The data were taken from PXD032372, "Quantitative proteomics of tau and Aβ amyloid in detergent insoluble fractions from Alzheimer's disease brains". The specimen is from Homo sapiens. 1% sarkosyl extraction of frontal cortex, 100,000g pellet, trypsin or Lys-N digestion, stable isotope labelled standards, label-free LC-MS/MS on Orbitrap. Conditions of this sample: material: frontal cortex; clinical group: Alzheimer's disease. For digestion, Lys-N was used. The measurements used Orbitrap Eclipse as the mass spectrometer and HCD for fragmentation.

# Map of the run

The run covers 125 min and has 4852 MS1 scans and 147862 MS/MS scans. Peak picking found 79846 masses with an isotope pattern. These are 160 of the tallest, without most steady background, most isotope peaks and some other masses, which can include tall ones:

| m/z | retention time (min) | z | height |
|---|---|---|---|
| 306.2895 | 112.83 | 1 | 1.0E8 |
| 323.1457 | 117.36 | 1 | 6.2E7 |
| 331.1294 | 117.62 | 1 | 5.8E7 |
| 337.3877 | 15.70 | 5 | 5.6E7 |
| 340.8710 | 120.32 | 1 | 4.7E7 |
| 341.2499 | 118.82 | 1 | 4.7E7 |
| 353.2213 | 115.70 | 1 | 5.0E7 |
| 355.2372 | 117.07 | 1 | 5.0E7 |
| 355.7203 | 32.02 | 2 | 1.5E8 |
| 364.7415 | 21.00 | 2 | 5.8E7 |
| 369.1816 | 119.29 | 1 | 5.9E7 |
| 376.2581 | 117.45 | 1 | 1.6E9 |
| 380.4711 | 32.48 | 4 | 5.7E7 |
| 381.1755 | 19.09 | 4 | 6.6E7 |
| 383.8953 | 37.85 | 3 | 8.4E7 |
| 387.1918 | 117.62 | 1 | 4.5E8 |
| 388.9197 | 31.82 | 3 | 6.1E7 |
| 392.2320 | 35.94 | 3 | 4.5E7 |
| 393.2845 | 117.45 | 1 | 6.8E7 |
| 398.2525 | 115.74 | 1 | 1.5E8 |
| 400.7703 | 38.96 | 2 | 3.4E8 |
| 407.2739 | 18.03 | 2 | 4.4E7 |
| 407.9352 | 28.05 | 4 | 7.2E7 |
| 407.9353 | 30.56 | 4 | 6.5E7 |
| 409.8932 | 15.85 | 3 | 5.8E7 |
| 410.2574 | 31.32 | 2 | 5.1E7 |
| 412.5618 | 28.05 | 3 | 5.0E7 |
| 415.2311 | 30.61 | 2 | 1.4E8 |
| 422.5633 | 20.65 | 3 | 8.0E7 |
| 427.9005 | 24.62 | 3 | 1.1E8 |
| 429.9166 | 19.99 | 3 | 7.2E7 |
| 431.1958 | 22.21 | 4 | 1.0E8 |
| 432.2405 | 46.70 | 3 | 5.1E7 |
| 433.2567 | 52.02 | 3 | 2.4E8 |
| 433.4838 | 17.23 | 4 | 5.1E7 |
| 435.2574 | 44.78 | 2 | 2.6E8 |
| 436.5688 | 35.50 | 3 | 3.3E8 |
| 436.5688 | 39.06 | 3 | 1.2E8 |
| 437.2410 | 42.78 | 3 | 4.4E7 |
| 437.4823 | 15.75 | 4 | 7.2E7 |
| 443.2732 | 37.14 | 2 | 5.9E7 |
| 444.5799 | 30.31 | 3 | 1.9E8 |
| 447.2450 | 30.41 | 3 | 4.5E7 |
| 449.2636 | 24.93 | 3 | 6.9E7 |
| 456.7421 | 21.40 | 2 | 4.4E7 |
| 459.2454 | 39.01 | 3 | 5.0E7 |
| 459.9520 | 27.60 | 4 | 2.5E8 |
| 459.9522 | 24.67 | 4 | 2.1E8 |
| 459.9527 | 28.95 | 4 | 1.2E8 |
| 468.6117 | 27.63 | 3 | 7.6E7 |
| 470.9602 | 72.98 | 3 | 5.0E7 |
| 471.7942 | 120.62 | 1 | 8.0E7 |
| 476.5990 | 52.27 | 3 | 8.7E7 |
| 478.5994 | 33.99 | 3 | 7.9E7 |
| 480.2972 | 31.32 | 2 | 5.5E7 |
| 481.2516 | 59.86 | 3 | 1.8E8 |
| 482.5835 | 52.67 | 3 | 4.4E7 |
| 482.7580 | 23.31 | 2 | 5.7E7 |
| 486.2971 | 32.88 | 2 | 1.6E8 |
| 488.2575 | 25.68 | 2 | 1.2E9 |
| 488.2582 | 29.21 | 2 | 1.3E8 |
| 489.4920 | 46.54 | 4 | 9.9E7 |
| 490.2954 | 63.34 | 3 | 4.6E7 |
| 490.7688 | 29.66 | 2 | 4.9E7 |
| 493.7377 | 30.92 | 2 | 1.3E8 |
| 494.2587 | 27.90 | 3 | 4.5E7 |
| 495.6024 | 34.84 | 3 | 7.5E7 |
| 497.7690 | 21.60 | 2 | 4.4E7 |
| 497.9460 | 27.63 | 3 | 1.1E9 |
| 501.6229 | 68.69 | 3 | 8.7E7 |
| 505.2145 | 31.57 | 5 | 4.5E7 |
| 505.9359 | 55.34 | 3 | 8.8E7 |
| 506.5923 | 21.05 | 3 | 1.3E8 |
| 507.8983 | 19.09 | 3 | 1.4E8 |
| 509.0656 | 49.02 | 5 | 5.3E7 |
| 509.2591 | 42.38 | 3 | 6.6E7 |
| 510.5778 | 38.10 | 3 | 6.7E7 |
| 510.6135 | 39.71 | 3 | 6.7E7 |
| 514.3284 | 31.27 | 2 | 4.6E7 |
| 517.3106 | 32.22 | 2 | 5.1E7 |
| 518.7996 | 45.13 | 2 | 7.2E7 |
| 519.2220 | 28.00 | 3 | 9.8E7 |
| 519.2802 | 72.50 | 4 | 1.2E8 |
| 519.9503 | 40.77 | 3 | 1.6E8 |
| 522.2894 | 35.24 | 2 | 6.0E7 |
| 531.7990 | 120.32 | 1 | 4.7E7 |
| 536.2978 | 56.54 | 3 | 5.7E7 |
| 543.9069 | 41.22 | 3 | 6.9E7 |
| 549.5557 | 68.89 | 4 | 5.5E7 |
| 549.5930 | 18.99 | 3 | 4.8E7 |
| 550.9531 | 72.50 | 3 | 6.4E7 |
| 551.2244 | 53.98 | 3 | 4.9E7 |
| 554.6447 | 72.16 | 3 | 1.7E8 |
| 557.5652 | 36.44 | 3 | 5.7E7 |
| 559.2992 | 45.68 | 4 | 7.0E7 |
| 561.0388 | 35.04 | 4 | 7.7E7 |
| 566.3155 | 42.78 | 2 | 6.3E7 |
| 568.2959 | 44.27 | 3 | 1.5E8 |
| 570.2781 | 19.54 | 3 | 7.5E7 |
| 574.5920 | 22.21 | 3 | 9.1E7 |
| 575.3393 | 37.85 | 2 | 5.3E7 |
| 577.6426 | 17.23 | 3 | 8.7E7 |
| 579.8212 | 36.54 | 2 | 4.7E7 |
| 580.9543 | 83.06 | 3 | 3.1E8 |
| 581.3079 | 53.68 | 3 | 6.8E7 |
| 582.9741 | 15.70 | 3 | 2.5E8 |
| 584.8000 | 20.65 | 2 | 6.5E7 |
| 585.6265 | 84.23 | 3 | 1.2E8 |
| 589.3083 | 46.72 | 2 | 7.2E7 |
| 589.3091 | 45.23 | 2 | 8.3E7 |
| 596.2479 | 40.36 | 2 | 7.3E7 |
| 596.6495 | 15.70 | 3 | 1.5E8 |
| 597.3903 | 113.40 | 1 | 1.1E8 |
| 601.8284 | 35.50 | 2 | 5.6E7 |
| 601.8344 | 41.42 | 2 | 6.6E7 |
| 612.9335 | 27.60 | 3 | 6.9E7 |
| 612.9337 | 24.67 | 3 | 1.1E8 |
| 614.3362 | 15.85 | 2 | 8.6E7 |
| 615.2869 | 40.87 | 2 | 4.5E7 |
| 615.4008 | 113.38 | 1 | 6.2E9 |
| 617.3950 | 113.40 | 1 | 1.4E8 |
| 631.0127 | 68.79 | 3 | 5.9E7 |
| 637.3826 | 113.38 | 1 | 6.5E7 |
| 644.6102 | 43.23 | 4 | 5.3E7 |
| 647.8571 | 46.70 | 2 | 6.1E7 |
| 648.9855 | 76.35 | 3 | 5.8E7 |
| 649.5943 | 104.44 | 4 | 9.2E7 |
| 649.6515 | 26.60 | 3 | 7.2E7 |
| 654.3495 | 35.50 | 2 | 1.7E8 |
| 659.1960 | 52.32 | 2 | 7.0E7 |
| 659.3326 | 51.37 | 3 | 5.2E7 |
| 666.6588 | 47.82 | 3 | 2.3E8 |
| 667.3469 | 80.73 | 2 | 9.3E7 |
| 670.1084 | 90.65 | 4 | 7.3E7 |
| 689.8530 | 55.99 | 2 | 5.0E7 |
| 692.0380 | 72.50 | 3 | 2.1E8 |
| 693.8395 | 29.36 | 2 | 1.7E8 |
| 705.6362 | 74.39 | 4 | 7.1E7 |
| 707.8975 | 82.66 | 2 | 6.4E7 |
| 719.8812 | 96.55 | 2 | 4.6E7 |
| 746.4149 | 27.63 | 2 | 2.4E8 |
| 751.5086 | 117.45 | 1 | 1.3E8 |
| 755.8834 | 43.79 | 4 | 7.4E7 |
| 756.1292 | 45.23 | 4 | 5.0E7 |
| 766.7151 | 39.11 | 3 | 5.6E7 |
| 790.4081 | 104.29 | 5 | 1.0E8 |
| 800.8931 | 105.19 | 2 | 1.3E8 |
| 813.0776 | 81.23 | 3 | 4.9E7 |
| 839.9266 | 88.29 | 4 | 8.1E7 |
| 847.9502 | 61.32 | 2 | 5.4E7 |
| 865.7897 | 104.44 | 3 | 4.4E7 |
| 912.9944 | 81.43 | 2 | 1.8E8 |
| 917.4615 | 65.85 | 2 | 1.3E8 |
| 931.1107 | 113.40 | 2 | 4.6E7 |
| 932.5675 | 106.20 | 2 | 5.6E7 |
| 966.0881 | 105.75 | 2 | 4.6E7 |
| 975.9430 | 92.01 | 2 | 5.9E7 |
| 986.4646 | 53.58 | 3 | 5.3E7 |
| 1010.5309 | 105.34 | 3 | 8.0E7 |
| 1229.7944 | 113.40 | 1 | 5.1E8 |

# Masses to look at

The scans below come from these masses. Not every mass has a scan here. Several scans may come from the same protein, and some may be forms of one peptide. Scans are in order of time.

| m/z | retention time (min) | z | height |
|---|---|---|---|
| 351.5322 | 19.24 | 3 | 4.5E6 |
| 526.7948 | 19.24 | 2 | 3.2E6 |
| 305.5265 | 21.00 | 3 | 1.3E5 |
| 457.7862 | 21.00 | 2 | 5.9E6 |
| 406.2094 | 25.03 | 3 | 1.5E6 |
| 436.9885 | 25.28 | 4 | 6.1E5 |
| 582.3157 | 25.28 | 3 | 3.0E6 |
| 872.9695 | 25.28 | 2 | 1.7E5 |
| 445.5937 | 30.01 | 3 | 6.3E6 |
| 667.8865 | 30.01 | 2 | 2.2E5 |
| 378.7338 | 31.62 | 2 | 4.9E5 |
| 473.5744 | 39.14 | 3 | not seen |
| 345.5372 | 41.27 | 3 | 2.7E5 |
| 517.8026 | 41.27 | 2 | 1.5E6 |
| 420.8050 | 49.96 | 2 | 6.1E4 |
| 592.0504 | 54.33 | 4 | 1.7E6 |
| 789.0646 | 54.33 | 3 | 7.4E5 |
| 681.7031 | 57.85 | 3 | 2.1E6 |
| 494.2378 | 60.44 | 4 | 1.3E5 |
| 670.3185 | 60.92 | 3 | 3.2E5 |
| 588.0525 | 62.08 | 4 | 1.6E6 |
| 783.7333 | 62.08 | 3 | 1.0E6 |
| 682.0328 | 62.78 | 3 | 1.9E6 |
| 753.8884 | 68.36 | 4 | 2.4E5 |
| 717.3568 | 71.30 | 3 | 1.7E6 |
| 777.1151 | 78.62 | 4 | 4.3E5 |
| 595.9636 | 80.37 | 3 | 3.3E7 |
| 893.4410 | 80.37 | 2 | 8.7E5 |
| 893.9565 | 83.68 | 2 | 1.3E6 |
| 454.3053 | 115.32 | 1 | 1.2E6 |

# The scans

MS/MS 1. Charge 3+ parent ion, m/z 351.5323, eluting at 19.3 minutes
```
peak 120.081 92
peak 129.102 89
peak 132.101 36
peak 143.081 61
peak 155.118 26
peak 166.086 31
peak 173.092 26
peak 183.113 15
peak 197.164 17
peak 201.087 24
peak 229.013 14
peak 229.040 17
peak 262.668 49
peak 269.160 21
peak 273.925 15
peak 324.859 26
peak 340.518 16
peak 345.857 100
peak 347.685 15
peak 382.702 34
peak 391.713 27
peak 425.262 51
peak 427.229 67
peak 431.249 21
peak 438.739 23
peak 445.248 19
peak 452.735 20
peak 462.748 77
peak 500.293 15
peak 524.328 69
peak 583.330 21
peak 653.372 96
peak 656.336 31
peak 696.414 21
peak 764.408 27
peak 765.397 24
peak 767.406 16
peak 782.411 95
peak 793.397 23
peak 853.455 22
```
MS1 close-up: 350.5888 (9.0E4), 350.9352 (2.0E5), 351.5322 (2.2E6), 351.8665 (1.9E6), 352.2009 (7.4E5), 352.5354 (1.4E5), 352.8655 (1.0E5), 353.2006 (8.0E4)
What each peak is: 345.857 precursor-NH3^3+ | 653.372 y5 | 782.411 y6 | 462.748 y8^2+ | 524.328 y4 | 427.229 y7^2+ | 143.081 internal AA | 425.262 y3 | 262.668 y4^2+ | 132.101 y1 | 382.702 y6-H2O^2+ | 764.408 y6-H2O | 391.713 y6^2+ | 173.092 internal AE-CO | 201.087 internal AE | 853.455 y7 | 269.160 y2 | 452.735 b8-NH3^2+ | 767.406 b7-NH3 | 183.113 b2-NH3
Ranked matches:
- KAAEEVRHL - 99%

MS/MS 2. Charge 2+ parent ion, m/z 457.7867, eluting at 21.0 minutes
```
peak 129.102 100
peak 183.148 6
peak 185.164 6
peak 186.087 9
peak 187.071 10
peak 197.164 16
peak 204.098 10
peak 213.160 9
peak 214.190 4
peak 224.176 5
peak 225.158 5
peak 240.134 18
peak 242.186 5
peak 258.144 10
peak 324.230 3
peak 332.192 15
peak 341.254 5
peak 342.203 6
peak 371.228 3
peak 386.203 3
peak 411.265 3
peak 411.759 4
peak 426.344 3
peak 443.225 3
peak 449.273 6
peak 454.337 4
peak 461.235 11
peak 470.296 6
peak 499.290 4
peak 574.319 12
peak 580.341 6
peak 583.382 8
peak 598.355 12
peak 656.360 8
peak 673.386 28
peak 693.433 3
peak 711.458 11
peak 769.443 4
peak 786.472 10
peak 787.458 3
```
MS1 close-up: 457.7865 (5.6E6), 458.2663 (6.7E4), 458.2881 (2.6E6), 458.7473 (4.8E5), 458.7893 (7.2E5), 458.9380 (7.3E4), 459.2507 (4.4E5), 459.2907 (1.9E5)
What each peak is: 673.386 y6 | 240.134 internal EK-H2O | 332.192 y3 | 574.319 y5 | 461.235 y4 | 786.472 y7 | 258.144 internal EK | 204.098 y2 | 187.071 y2-NH3 | 213.160 internal IV | 186.087 y2-H2O | 656.360 y6-NH3 | 583.382 b5 | 342.203 internal VIE | 185.164 internal IV-CO | 449.273 precursor-NH3^2+ | 470.296 internal VIEK | 242.186 b2 | 341.254 b3 | 224.176 b2-H2O | 225.158 b2-NH3 | 214.190 a2 | 769.443 y7-NH3 | 499.290 internal IEKQ | 411.759 b7-NH3^2+ | 454.337 b4 | 371.228 internal IEK | 443.225 y4-H2O | 386.203 internal EKQ | 411.265 b7-H2O^2+ | 426.344 a4 | 324.230 b3-NH3
Ranked matches:
- KIVIEKQG - 99%

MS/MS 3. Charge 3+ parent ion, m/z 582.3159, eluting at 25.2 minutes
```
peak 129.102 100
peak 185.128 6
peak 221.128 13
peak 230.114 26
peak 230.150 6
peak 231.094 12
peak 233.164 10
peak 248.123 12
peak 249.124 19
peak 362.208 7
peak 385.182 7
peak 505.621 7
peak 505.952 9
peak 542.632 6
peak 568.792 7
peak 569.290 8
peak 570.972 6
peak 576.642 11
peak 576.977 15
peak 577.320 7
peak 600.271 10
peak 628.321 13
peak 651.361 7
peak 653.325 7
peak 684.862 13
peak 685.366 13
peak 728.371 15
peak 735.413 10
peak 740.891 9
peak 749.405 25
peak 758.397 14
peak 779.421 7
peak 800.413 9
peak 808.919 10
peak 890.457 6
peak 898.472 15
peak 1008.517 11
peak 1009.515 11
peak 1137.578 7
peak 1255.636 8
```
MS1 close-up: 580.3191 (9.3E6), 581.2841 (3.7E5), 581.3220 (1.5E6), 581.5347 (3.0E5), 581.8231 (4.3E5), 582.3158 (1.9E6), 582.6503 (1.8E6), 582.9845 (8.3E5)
What each peak is: 230.114 y2-H2O | 749.405 b13^2+ | 249.124 internal TF | 576.977 precursor-NH3^3+ 13C | 898.472 y8 | 728.371 y6 | 758.397 y13^2+ | 685.366 y12^2+ 13C | 221.128 internal TF-CO | 628.321 y11^2+ | 684.862 y12^2+ | 231.094 y2-NH3 | 248.123 y2 | 1009.515 y9-H2O 13C | 576.642 precursor-NH3^3+ | 1008.517 y9-H2O | 808.919 y14^2+ | 600.271 y5 | 800.413 y14-NH3^2+ | 740.891 b13-NH3^2+ | 1255.636 y11 | 569.290 y10-NH3^2+ | 385.182 y3 | 362.208 internal TFI | 568.792 y10-H2O^2+ | 230.150 b2
Ranked matches:
- KTFITQQGIKSQHQT - 99%

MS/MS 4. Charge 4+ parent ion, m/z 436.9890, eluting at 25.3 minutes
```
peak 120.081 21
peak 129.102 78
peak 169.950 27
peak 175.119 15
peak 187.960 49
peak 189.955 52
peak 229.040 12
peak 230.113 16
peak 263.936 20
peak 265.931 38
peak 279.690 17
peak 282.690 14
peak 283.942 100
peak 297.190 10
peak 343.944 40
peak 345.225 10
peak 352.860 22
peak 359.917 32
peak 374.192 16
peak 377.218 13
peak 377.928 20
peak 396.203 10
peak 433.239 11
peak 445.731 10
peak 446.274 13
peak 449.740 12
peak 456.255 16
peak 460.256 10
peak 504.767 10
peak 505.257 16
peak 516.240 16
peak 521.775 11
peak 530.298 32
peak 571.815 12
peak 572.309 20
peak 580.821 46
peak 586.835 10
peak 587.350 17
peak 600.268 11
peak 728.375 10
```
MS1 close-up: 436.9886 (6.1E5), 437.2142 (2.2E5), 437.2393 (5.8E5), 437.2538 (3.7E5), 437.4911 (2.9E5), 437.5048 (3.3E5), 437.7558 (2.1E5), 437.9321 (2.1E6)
What each peak is: 120.081 F immonium | 505.257 y9-NH3^2+ | 230.113 y2-H2O | 377.218 b3 | 449.740 y8^2+ | 600.268 y5 | 728.375 y6 | 504.767 y9-H2O^2+
Ranked matches:
- KTFITQQGIKSQHQT - 90%

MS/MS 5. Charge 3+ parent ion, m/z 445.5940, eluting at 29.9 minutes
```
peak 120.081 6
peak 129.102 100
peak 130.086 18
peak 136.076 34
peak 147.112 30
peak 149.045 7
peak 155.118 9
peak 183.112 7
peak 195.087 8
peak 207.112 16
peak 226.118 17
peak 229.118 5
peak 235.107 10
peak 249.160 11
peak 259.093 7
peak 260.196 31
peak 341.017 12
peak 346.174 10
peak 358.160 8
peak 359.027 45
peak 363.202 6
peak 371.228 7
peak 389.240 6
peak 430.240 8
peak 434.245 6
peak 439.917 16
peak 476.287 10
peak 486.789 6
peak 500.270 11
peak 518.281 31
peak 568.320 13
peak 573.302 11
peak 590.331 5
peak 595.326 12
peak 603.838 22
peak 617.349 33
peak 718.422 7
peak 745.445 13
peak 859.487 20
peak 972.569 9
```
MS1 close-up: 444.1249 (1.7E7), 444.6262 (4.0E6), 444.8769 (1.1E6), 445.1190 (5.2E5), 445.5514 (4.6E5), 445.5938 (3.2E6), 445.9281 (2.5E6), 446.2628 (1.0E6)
What each peak is: 129.102 y1-H2O | 136.076 Y immonium | 617.349 y5 | 260.196 y2 | 518.281 y4 | 147.112 y1 | 603.838 y10^2+ | 859.487 y7 | 130.086 y1-NH3 | 207.112 internal AY-CO | 439.917 precursor-NH3^3+ | 568.320 y9^2+ | 745.445 y6 | 595.326 y10-NH3^2+ | 500.270 y4-H2O | 573.302 b5-NH3 | 235.107 internal AY | 476.287 b4 | 346.174 b3-NH3 | 972.569 y8 | 358.160 internal VEE | 183.112 b2-NH3 | 371.228 y3-H2O | 718.422 b6 | 259.093 internal EE | 363.202 b3 | 486.789 y8^2+ | 389.240 y3 | 590.331 b5 | 229.118 internal VE
Ranked matches:
- KAYINKVEELK - 99%

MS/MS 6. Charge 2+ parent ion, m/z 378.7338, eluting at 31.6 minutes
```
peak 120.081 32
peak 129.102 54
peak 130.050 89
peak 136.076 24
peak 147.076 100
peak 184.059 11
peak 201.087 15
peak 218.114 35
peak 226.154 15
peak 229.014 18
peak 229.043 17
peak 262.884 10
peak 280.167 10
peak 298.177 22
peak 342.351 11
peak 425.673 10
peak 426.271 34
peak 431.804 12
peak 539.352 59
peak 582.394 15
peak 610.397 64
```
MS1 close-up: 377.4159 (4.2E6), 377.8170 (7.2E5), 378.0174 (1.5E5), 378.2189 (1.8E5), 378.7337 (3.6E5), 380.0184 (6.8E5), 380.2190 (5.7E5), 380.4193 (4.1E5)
What each peak is: 147.076 y1 | 130.050 y1-NH3 | 610.397 b6 | 539.352 b5 | 218.114 y2 | 426.271 b4 | 298.177 internal PSL | 201.087 y2-NH3 | 226.154 b2 | 582.394 a6 | 280.167 internal PSL-H2O
Ranked matches:
- KPSLLAQ - 98%

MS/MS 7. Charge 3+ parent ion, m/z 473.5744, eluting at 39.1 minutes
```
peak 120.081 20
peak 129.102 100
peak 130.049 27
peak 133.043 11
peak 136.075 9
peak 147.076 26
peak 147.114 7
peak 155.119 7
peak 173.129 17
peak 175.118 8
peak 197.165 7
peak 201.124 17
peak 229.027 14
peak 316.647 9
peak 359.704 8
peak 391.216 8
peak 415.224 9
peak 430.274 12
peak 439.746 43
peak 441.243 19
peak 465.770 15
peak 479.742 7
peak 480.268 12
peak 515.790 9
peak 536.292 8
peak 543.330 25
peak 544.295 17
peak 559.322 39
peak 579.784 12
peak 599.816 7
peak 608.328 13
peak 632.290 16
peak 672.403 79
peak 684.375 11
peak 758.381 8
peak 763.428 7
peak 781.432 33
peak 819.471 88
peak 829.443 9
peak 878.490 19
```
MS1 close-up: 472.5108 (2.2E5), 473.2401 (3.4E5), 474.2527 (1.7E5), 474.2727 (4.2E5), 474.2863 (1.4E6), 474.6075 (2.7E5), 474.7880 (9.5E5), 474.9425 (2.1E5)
What each peak is: nothing assigned
Ranked matches: unassigned

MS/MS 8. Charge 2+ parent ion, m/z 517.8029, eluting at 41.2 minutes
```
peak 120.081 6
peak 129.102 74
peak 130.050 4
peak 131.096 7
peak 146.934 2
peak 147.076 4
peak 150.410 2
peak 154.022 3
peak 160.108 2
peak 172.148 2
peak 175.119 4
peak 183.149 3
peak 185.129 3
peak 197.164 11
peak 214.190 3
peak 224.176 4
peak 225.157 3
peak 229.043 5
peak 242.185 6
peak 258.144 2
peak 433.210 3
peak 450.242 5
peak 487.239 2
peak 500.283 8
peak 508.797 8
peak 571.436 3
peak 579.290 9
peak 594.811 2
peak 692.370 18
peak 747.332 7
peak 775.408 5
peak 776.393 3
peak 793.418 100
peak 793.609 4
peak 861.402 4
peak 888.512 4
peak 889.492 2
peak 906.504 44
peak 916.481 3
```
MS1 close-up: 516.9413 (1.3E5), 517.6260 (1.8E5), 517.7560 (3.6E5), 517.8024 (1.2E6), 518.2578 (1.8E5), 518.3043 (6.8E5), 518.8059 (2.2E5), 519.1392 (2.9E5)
What each peak is: 793.418 y6 | 906.504 y7 | 692.370 y5 | 579.290 y4 | 500.283 internal TLER | 508.797 precursor-H2O^2+ | 120.081 F immonium | 242.185 b2 | 775.408 y6-H2O | 450.242 y3 | 130.050 y1-NH3 | 224.176 b2-H2O | 147.076 y1 | 776.393 y6-NH3 | 214.190 a2 | 225.157 b2-NH3 | 889.492 y7-NH3
Ranked matches:
- KLTLERFQ - 99%

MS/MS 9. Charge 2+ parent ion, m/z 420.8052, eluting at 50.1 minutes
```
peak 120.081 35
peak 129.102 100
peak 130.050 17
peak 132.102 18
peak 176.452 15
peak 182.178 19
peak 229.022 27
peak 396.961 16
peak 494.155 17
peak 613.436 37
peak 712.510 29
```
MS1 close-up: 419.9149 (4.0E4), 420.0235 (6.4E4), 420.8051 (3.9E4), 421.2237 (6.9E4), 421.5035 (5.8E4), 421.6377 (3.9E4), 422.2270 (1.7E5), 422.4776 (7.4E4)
What each peak is: 613.436 y5 | 712.510 y6 | 132.102 y1
Ranked matches:
- KVVRLLL - 60%
- KVLLVRL - 25%
Another sequence also explains some of the peaks.

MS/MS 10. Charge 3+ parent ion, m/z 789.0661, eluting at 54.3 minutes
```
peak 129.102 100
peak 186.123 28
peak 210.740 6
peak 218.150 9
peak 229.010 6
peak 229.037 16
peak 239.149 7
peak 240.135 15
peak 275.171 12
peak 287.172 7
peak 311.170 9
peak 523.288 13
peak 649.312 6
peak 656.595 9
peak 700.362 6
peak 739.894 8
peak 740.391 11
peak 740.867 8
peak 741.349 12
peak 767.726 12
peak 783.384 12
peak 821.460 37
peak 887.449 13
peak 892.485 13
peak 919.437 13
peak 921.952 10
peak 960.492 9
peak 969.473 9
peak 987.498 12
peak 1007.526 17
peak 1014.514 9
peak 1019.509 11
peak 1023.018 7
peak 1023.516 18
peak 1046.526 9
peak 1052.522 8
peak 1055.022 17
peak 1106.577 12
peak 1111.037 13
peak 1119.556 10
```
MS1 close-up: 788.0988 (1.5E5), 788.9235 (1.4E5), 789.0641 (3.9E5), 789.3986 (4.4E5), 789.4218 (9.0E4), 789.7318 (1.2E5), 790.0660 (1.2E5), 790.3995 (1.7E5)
What each peak is: 1055.022 y20^2+ | 240.135 b2-NH3 | 523.288 y5 | 919.437 y17^2+ | 783.384 precursor-NH3^3+ | 275.171 y3 | 987.498 y19-CH4SO^2+ | 1019.509 y19^2+ | 921.952 b17^2+ | 311.170 b3-NH3 | 218.150 y2 | 1052.522 y10 | 1023.018 y20-CH4SO^2+ | 239.149 b2-H2O | 287.172 internal TGK | 700.362 b7
Ranked matches:
- KQATVGDINTERPGM[Oxidation]LDFTGKA - 90%

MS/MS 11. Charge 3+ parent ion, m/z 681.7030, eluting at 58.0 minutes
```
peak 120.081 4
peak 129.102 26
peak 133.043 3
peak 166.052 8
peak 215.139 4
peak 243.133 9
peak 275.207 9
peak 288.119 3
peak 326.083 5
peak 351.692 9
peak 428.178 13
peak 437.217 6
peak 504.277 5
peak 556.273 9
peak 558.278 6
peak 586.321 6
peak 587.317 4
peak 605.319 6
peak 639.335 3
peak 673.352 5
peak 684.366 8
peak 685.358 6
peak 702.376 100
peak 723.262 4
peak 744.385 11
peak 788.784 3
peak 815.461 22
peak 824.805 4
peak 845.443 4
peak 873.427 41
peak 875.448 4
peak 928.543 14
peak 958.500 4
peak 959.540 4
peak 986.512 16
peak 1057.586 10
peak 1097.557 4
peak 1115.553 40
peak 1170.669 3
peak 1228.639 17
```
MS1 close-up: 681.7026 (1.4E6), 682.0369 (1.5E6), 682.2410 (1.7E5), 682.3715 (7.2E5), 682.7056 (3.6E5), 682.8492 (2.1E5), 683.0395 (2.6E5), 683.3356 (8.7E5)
What each peak is: 702.376 y6 | 873.427 b8 | 1115.553 b10 | 129.102 y1-H2O | 815.461 y7 | 1228.639 b11 | 986.512 b9 | 928.543 y8 | 428.178 internal PTND | 744.385 b7 | 1057.586 y9 | 351.692 y6^2+ | 275.207 y2 | 556.273 internal PTNDK | 243.133 internal EI | 684.366 y6-H2O | 437.217 b8^2+ | 586.321 b5 | 605.319 y5 | 558.278 b10^2+ | 673.352 b6 | 504.277 y4 | 587.317 y5-H2O | 215.139 internal EI-CO | 288.119 internal SAE | 1170.669 y10
Ranked matches:
- KESQISAEIELLPTNDKK - 99%

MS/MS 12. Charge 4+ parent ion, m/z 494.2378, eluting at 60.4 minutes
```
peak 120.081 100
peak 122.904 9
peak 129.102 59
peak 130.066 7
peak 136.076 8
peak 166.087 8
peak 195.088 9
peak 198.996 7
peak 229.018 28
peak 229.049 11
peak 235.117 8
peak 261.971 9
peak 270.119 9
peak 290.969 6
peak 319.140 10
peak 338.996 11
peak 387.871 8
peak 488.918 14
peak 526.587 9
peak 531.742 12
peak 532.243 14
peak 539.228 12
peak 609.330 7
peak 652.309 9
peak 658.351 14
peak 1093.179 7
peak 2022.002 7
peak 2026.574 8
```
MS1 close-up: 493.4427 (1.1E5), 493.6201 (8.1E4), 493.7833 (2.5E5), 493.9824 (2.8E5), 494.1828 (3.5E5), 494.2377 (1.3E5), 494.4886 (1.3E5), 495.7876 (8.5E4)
What each peak is: 120.081 F immonium | 532.243 b9^2+ 13C | 531.742 b9^2+ | 539.228 y4 | 319.140 y2 | 652.309 y5 | 270.119 y4^2+ | 136.076 Y immonium
Ranked matches:
- KTKPSDEEM[Oxidation]LFIYGHY - 90%

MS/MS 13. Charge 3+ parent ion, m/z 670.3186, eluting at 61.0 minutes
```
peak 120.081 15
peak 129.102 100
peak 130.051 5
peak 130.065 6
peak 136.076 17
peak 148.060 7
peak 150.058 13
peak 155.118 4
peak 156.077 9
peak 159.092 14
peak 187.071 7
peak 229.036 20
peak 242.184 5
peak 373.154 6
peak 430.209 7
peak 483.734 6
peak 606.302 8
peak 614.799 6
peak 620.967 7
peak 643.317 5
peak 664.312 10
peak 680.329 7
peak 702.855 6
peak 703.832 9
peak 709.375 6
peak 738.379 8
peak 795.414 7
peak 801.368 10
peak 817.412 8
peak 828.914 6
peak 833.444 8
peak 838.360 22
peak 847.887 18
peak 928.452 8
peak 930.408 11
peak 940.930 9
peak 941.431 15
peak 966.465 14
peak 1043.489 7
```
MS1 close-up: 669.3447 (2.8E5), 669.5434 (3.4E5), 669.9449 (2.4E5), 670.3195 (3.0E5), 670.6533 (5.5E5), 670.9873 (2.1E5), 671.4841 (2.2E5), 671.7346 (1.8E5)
What each peak is: 838.360 y8 | 847.887 y15^2+ | 941.431 y16^2+ 13C | 159.092 W immonium | 966.465 y9 | 150.058 y1 | 930.408 b7 | 664.312 precursor-H2O^3+ | 801.368 b6 | 940.930 y16^2+ | 1043.489 b8 | 430.209 b3 | 483.734 y9^2+
Ranked matches:
- KWDAWNELKGTSKEDAM - 99%

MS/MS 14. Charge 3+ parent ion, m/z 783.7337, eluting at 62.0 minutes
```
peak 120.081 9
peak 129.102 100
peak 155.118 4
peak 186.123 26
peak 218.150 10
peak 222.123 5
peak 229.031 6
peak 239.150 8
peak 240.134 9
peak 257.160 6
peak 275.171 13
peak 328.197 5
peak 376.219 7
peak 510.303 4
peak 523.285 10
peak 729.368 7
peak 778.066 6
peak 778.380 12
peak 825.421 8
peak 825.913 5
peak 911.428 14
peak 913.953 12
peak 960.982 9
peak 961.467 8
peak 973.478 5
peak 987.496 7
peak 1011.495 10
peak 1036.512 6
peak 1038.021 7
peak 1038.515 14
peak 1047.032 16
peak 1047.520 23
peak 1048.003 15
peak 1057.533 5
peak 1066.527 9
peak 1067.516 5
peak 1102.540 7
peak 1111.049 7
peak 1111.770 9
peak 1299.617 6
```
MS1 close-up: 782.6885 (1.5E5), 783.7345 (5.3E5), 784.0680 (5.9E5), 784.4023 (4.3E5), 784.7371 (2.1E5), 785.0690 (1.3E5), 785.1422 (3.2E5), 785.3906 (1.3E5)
Compared with scan 10, the neutral mass is about 16.00 Da lighter. Shared peaks include that scan's y2, y3 and y5. Moved by the same mass, divided by the ion's charge: scan 10's b17^2+ to 913.953, y10 to 1036.512, y17^2+ to 911.428, y19^2+ to 1011.495, y20^2+ to 1047.032.
What each peak is: 186.123 internal GK | 1047.032 y20^2+ | 1038.515 y20-NH3^2+ | 911.428 y17^2+ | 275.171 y3 | 913.953 b17^2+ | 1011.495 y19^2+ | 523.285 y5 | 218.150 y2 | 240.134 b2-NH3 | 1066.527 b20^2+ | 120.081 b2-H2O^2+ | 960.982 y18^2+ | 239.150 b2-H2O | 825.421 y15^2+ | 987.496 b18^2+ | 1102.540 y21-NH3^2+ | 1038.021 b19^2+ | 376.219 y4 | 1111.049 y21^2+ | 778.066 precursor-NH3^3+ | 257.160 b2 | 1036.512 y10 | 1057.533 b20-H2O^2+ | 328.197 b3 | 510.303 b5-H2O
Ranked matches:
- KQATVGDINTERPGMLDFTGKA - 99%

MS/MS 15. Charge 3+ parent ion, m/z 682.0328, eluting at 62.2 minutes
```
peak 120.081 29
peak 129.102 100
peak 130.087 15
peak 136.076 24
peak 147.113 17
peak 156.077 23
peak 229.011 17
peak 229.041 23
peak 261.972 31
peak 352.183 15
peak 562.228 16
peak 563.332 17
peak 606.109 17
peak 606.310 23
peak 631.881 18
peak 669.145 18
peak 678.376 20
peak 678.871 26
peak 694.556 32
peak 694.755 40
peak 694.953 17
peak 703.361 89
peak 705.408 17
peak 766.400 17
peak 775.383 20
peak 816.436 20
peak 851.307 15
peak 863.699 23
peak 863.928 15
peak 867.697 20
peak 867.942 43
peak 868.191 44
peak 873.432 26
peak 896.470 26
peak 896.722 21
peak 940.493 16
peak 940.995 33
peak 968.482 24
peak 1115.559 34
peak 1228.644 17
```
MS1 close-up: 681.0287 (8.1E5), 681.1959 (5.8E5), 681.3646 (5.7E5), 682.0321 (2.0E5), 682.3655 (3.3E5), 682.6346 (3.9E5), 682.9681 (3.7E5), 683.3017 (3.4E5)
Relative to scan 11, this peptide measures about 0.99 Da heavier. Recurring here: scan 11's b8, b10 and b11. Shifted by that mass, divided by the ion's charge: scan 11's y5 to 606.310, y6 to 703.361, y6^2+ to 352.183.
What each peak is: 129.102 y1-H2O | 703.361 y6 | 1115.559 b10 | 940.995 b17-H2O^2+ 13C | 873.432 b8 | 606.310 y5 | 147.113 y1 | 1228.644 b11 | 940.493 b17-H2O^2+ | 130.087 y1-NH3 | 352.183 y6^2+
Ranked matches:
- KESQISAEIELLPTN[Deamidated]DKK - 75%

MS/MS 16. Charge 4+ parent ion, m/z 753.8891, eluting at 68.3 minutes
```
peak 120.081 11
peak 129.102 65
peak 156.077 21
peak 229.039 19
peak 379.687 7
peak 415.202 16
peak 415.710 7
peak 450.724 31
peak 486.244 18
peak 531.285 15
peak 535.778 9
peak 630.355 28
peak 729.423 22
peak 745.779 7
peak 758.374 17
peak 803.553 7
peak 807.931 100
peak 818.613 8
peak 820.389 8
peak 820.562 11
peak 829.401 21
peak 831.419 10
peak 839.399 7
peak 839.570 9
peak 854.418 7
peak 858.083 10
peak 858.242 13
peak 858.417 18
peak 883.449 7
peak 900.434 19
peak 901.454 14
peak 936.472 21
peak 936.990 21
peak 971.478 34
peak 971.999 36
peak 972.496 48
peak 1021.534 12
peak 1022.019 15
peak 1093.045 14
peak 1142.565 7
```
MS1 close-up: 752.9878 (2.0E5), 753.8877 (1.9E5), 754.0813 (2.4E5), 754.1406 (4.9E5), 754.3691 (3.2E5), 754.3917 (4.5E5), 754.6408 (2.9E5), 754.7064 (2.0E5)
What each peak is: 807.931 y16^2+ | 972.496 y20^2+ 13C | 971.999 y20^2+ | 971.478 b11 | 450.724 b10^2+ | 630.355 y5 | 729.423 y6 | 829.401 b9 | 936.472 y19^2+ | 900.434 b10 | 486.244 b11^2+ | 758.374 b8 | 415.202 b9^2+ | 531.285 y4 | 1021.534 y21^2+ | 535.778 b12^2+ | 379.687 b8^2+ | 1142.565 b26^2+
Ranked matches:
- KDAETAAAAAAVAAADPRGASSSSGVVVQVRE - 90%

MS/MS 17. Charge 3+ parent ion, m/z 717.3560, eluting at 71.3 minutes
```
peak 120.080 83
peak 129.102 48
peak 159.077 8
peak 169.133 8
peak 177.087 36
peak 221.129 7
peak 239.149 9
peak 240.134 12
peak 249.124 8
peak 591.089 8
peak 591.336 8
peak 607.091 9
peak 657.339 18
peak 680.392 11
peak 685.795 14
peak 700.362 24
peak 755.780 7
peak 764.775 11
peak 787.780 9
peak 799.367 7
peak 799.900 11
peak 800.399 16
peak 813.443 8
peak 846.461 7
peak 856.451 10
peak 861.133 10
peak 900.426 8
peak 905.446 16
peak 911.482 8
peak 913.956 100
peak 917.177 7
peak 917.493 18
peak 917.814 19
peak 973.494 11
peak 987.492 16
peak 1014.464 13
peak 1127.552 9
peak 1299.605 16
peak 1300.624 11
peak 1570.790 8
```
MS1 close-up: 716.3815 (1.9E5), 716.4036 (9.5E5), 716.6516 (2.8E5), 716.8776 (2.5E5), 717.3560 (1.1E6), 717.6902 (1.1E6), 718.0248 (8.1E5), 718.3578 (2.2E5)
Against scan 14, the neutral mass is about 199.13 Da lighter. Shared peaks include that scan's b17^2+ and b18^2+. Shifted by that mass: scan 14's y4 to 177.087 (y2 here).
What each peak is: 913.956 b17^2+ | 120.080 b2-H2O^2+ | 177.087 y2 | 700.362 b7 | 657.339 b12^2+ | 800.399 b15^2+ 13C | 987.492 b18^2+ | 905.446 b17-NH3^2+ | 240.134 b2-NH3 | 799.900 b15^2+ | 856.451 b16^2+ | 239.149 b2-H2O | 813.443 b8 | 159.077 y2-H2O | 249.124 internal FT | 221.129 internal FT-CO
Ranked matches:
- KQATVGDINTERPGMLDFTG - 90%

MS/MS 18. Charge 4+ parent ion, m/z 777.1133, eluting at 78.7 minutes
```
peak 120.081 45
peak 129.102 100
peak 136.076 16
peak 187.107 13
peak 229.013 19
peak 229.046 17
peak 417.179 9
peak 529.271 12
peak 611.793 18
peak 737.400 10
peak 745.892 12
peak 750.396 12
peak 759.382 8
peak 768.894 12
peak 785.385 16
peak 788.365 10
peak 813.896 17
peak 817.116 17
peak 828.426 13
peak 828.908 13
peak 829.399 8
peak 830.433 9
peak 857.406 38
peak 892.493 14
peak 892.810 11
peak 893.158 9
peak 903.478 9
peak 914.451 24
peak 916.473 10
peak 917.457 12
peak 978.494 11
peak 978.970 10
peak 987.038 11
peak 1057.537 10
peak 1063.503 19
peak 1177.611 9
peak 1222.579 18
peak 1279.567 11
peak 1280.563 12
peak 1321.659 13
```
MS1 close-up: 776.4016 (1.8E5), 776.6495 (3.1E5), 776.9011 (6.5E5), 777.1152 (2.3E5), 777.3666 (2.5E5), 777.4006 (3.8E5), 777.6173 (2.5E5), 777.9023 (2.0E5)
What each peak is: 129.102 y1-H2O | 120.081 F immonium | 857.406 y16^2+ | 1063.503 y10 | 813.896 y15^2+ | 136.076 Y immonium | 785.385 y14^2+ | 1280.563 b12 13C | 1279.567 b12 | 978.494 y18^2+ | 788.365 b7 | 737.400 y6 | 417.179 internal PGFD
Ranked matches:
- KENPGFDFSGAEISGNYTKGGPDFSNLEK - 60%

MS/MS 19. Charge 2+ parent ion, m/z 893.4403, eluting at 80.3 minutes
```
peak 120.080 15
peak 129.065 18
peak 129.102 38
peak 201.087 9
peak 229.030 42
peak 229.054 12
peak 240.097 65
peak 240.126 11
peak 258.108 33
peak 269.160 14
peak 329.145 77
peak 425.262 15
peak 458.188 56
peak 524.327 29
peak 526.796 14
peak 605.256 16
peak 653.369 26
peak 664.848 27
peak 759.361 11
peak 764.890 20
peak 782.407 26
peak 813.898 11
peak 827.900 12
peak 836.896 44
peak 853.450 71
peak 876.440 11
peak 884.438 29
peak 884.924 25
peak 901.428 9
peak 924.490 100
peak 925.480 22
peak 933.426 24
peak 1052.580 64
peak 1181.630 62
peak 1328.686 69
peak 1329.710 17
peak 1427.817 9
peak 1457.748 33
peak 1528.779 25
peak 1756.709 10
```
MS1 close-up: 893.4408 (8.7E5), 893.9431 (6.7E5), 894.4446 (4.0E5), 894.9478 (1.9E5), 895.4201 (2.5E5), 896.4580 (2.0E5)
Compared with scan 1, the neutral mass is about 733.29 Da heavier. Recurring here: scan 1's y2, y3, y4, y5, y6 and y7.
What each peak is: 924.490 y8 | 329.145 b3 | 853.450 y7 | 1328.686 y11 | 240.097 b2-H2O | 1052.580 y9 | 1181.630 y10 | 458.188 b4 | 258.108 b2 | 1457.748 y12 | 884.438 precursor-H2O^2+ | 524.327 y4 | 664.848 y11^2+ | 782.407 y6 | 653.369 y5 | 1528.779 y13 | 884.924 precursor-NH3^2+ | 933.426 b8 | 764.890 y13^2+ | 605.256 b5 | 120.080 F immonium | 425.262 y3 | 269.160 y2 | 526.796 y9^2+ | 827.900 b14^2+ | 759.361 b13^2+ | 201.087 internal AE
Ranked matches:
- [Acetyl]-SQAEFEKAAEEVRHL - 99%

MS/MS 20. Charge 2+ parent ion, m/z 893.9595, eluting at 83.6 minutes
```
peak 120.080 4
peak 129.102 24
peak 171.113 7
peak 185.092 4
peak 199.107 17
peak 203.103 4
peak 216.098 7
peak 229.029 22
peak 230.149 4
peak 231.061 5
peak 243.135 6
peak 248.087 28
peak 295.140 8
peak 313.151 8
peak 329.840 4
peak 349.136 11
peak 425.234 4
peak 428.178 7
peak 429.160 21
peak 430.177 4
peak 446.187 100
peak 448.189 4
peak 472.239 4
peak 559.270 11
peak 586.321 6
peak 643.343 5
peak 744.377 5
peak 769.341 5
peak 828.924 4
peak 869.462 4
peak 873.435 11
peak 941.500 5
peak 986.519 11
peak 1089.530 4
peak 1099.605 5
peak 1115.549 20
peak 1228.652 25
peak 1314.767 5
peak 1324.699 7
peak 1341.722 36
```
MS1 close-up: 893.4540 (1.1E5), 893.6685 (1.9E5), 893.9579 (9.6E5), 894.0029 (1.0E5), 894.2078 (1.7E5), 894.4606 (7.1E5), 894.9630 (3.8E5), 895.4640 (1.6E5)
Compared with scan 11, the neutral mass is about 256.18 Da lighter. Shared peaks include scan 11's b5, b7, b8, b9, b10 and b11. Shifted by that mass: that scan's y4 to 248.087 (y2 here), y5 to 349.136 (y3 here), y6 to 446.187 (y4 here), y7 to 559.270 (y5 here).
What each peak is: 446.187 y4 | 1341.722 b12 | 248.087 y2 | 1228.652 b11 | 429.160 y4-NH3 | 1115.549 b10 | 199.107 internal PT | 349.136 y3 | 559.270 y5 | 986.519 b9 | 873.435 b8 | 295.140 internal PTN-H2O | 313.151 internal PTN | 216.098 internal SQ | 171.113 internal PT-CO | 428.178 y4-H2O | 1324.699 b12-NH3 | 586.321 b5 | 243.135 internal EI | 744.377 b7 | 231.061 y2-NH3 | 230.149 a2
Ranked matches:
- KESQISAEIELLPTND - 99%

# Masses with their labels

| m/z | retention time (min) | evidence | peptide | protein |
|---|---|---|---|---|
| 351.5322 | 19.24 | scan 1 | KAAEEVRHL | DBI |
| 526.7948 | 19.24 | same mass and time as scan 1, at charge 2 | KAAEEVRHL | DBI |
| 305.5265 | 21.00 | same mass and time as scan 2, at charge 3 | KIVIEKQG | AP2M1 |
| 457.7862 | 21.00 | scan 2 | KIVIEKQG | AP2M1 |
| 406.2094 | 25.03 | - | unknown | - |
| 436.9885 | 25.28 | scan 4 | KTFITQQGIKSQHQT | AP2M1 |
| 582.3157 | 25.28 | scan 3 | KTFITQQGIKSQHQT | AP2M1 |
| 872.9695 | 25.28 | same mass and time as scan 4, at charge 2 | KTFITQQGIKSQHQT | AP2M1 |
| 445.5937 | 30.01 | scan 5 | KAYINKVEELK | DBI |
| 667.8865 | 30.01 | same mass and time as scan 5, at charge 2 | KAYINKVEELK | DBI |
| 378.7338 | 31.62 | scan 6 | KPSLLAQ | AP2M1 (or a close relative) |
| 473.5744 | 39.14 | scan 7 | unknown | - |
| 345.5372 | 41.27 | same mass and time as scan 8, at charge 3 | KLTLERFQ | NUDCD2 |
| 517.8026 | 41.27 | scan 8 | KLTLERFQ | NUDCD2 |
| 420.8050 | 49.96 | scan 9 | KVVRLLL (uncertain) | - |
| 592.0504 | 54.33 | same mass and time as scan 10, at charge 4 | KQATVGDINTERPGM[Oxidation]LDFTGKA | DBI |
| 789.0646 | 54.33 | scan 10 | KQATVGDINTERPGM[Oxidation]LDFTGKA | DBI |
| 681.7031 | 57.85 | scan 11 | KESQISAEIELLPTNDKK | AP2M1 |
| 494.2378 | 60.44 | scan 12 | KTKPSDEEM[Oxidation]LFIYGHY | DBI |
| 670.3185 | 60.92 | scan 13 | KWDAWNELKGTSKEDAM | DBI |
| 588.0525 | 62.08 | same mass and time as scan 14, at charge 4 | KQATVGDINTERPGMLDFTGKA | DBI |
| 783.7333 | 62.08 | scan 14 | KQATVGDINTERPGMLDFTGKA | DBI |
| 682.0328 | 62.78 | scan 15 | KESQISAEIELLPTN[Deamidated]DKK (uncertain) | AP2M1, if the peptide is right |
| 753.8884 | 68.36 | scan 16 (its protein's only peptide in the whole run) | KDAETAAAAAAVAAADPRGASSSSGVVVQVRE | STUM (rests on one peptide) |
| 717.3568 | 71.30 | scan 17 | KQATVGDINTERPGMLDFTG | DBI |
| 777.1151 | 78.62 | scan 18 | KENPGFDFSGAEISGNYTKGGPDFSNLEK (uncertain) | NUDCD2, if the peptide is right |
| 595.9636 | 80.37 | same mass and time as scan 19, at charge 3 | [Acetyl]-SQAEFEKAAEEVRHL | DBI |
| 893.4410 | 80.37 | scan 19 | [Acetyl]-SQAEFEKAAEEVRHL | DBI |
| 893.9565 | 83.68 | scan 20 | KESQISAEIELLPTND | AP2M1 |
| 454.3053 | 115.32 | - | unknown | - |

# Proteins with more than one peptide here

- Scans 1, 5, 10, 12, 13, 14, 17 and 19: 7 peptides of Acyl-CoA-binding protein (DBI, P07108). These scans cover residues 2-82 of its 87 residues.
- Scans 2, 3, 4, 6, 11 and 20: 5 peptides of AP-2 complex subunit mu (AP2M1, Q96CW1). These scans cover residues 130-144, 219-226, 312-318 and 362-379 of its 435 residues. 1 of the peptides could also come from a close relative. Scan 15 may belong here too.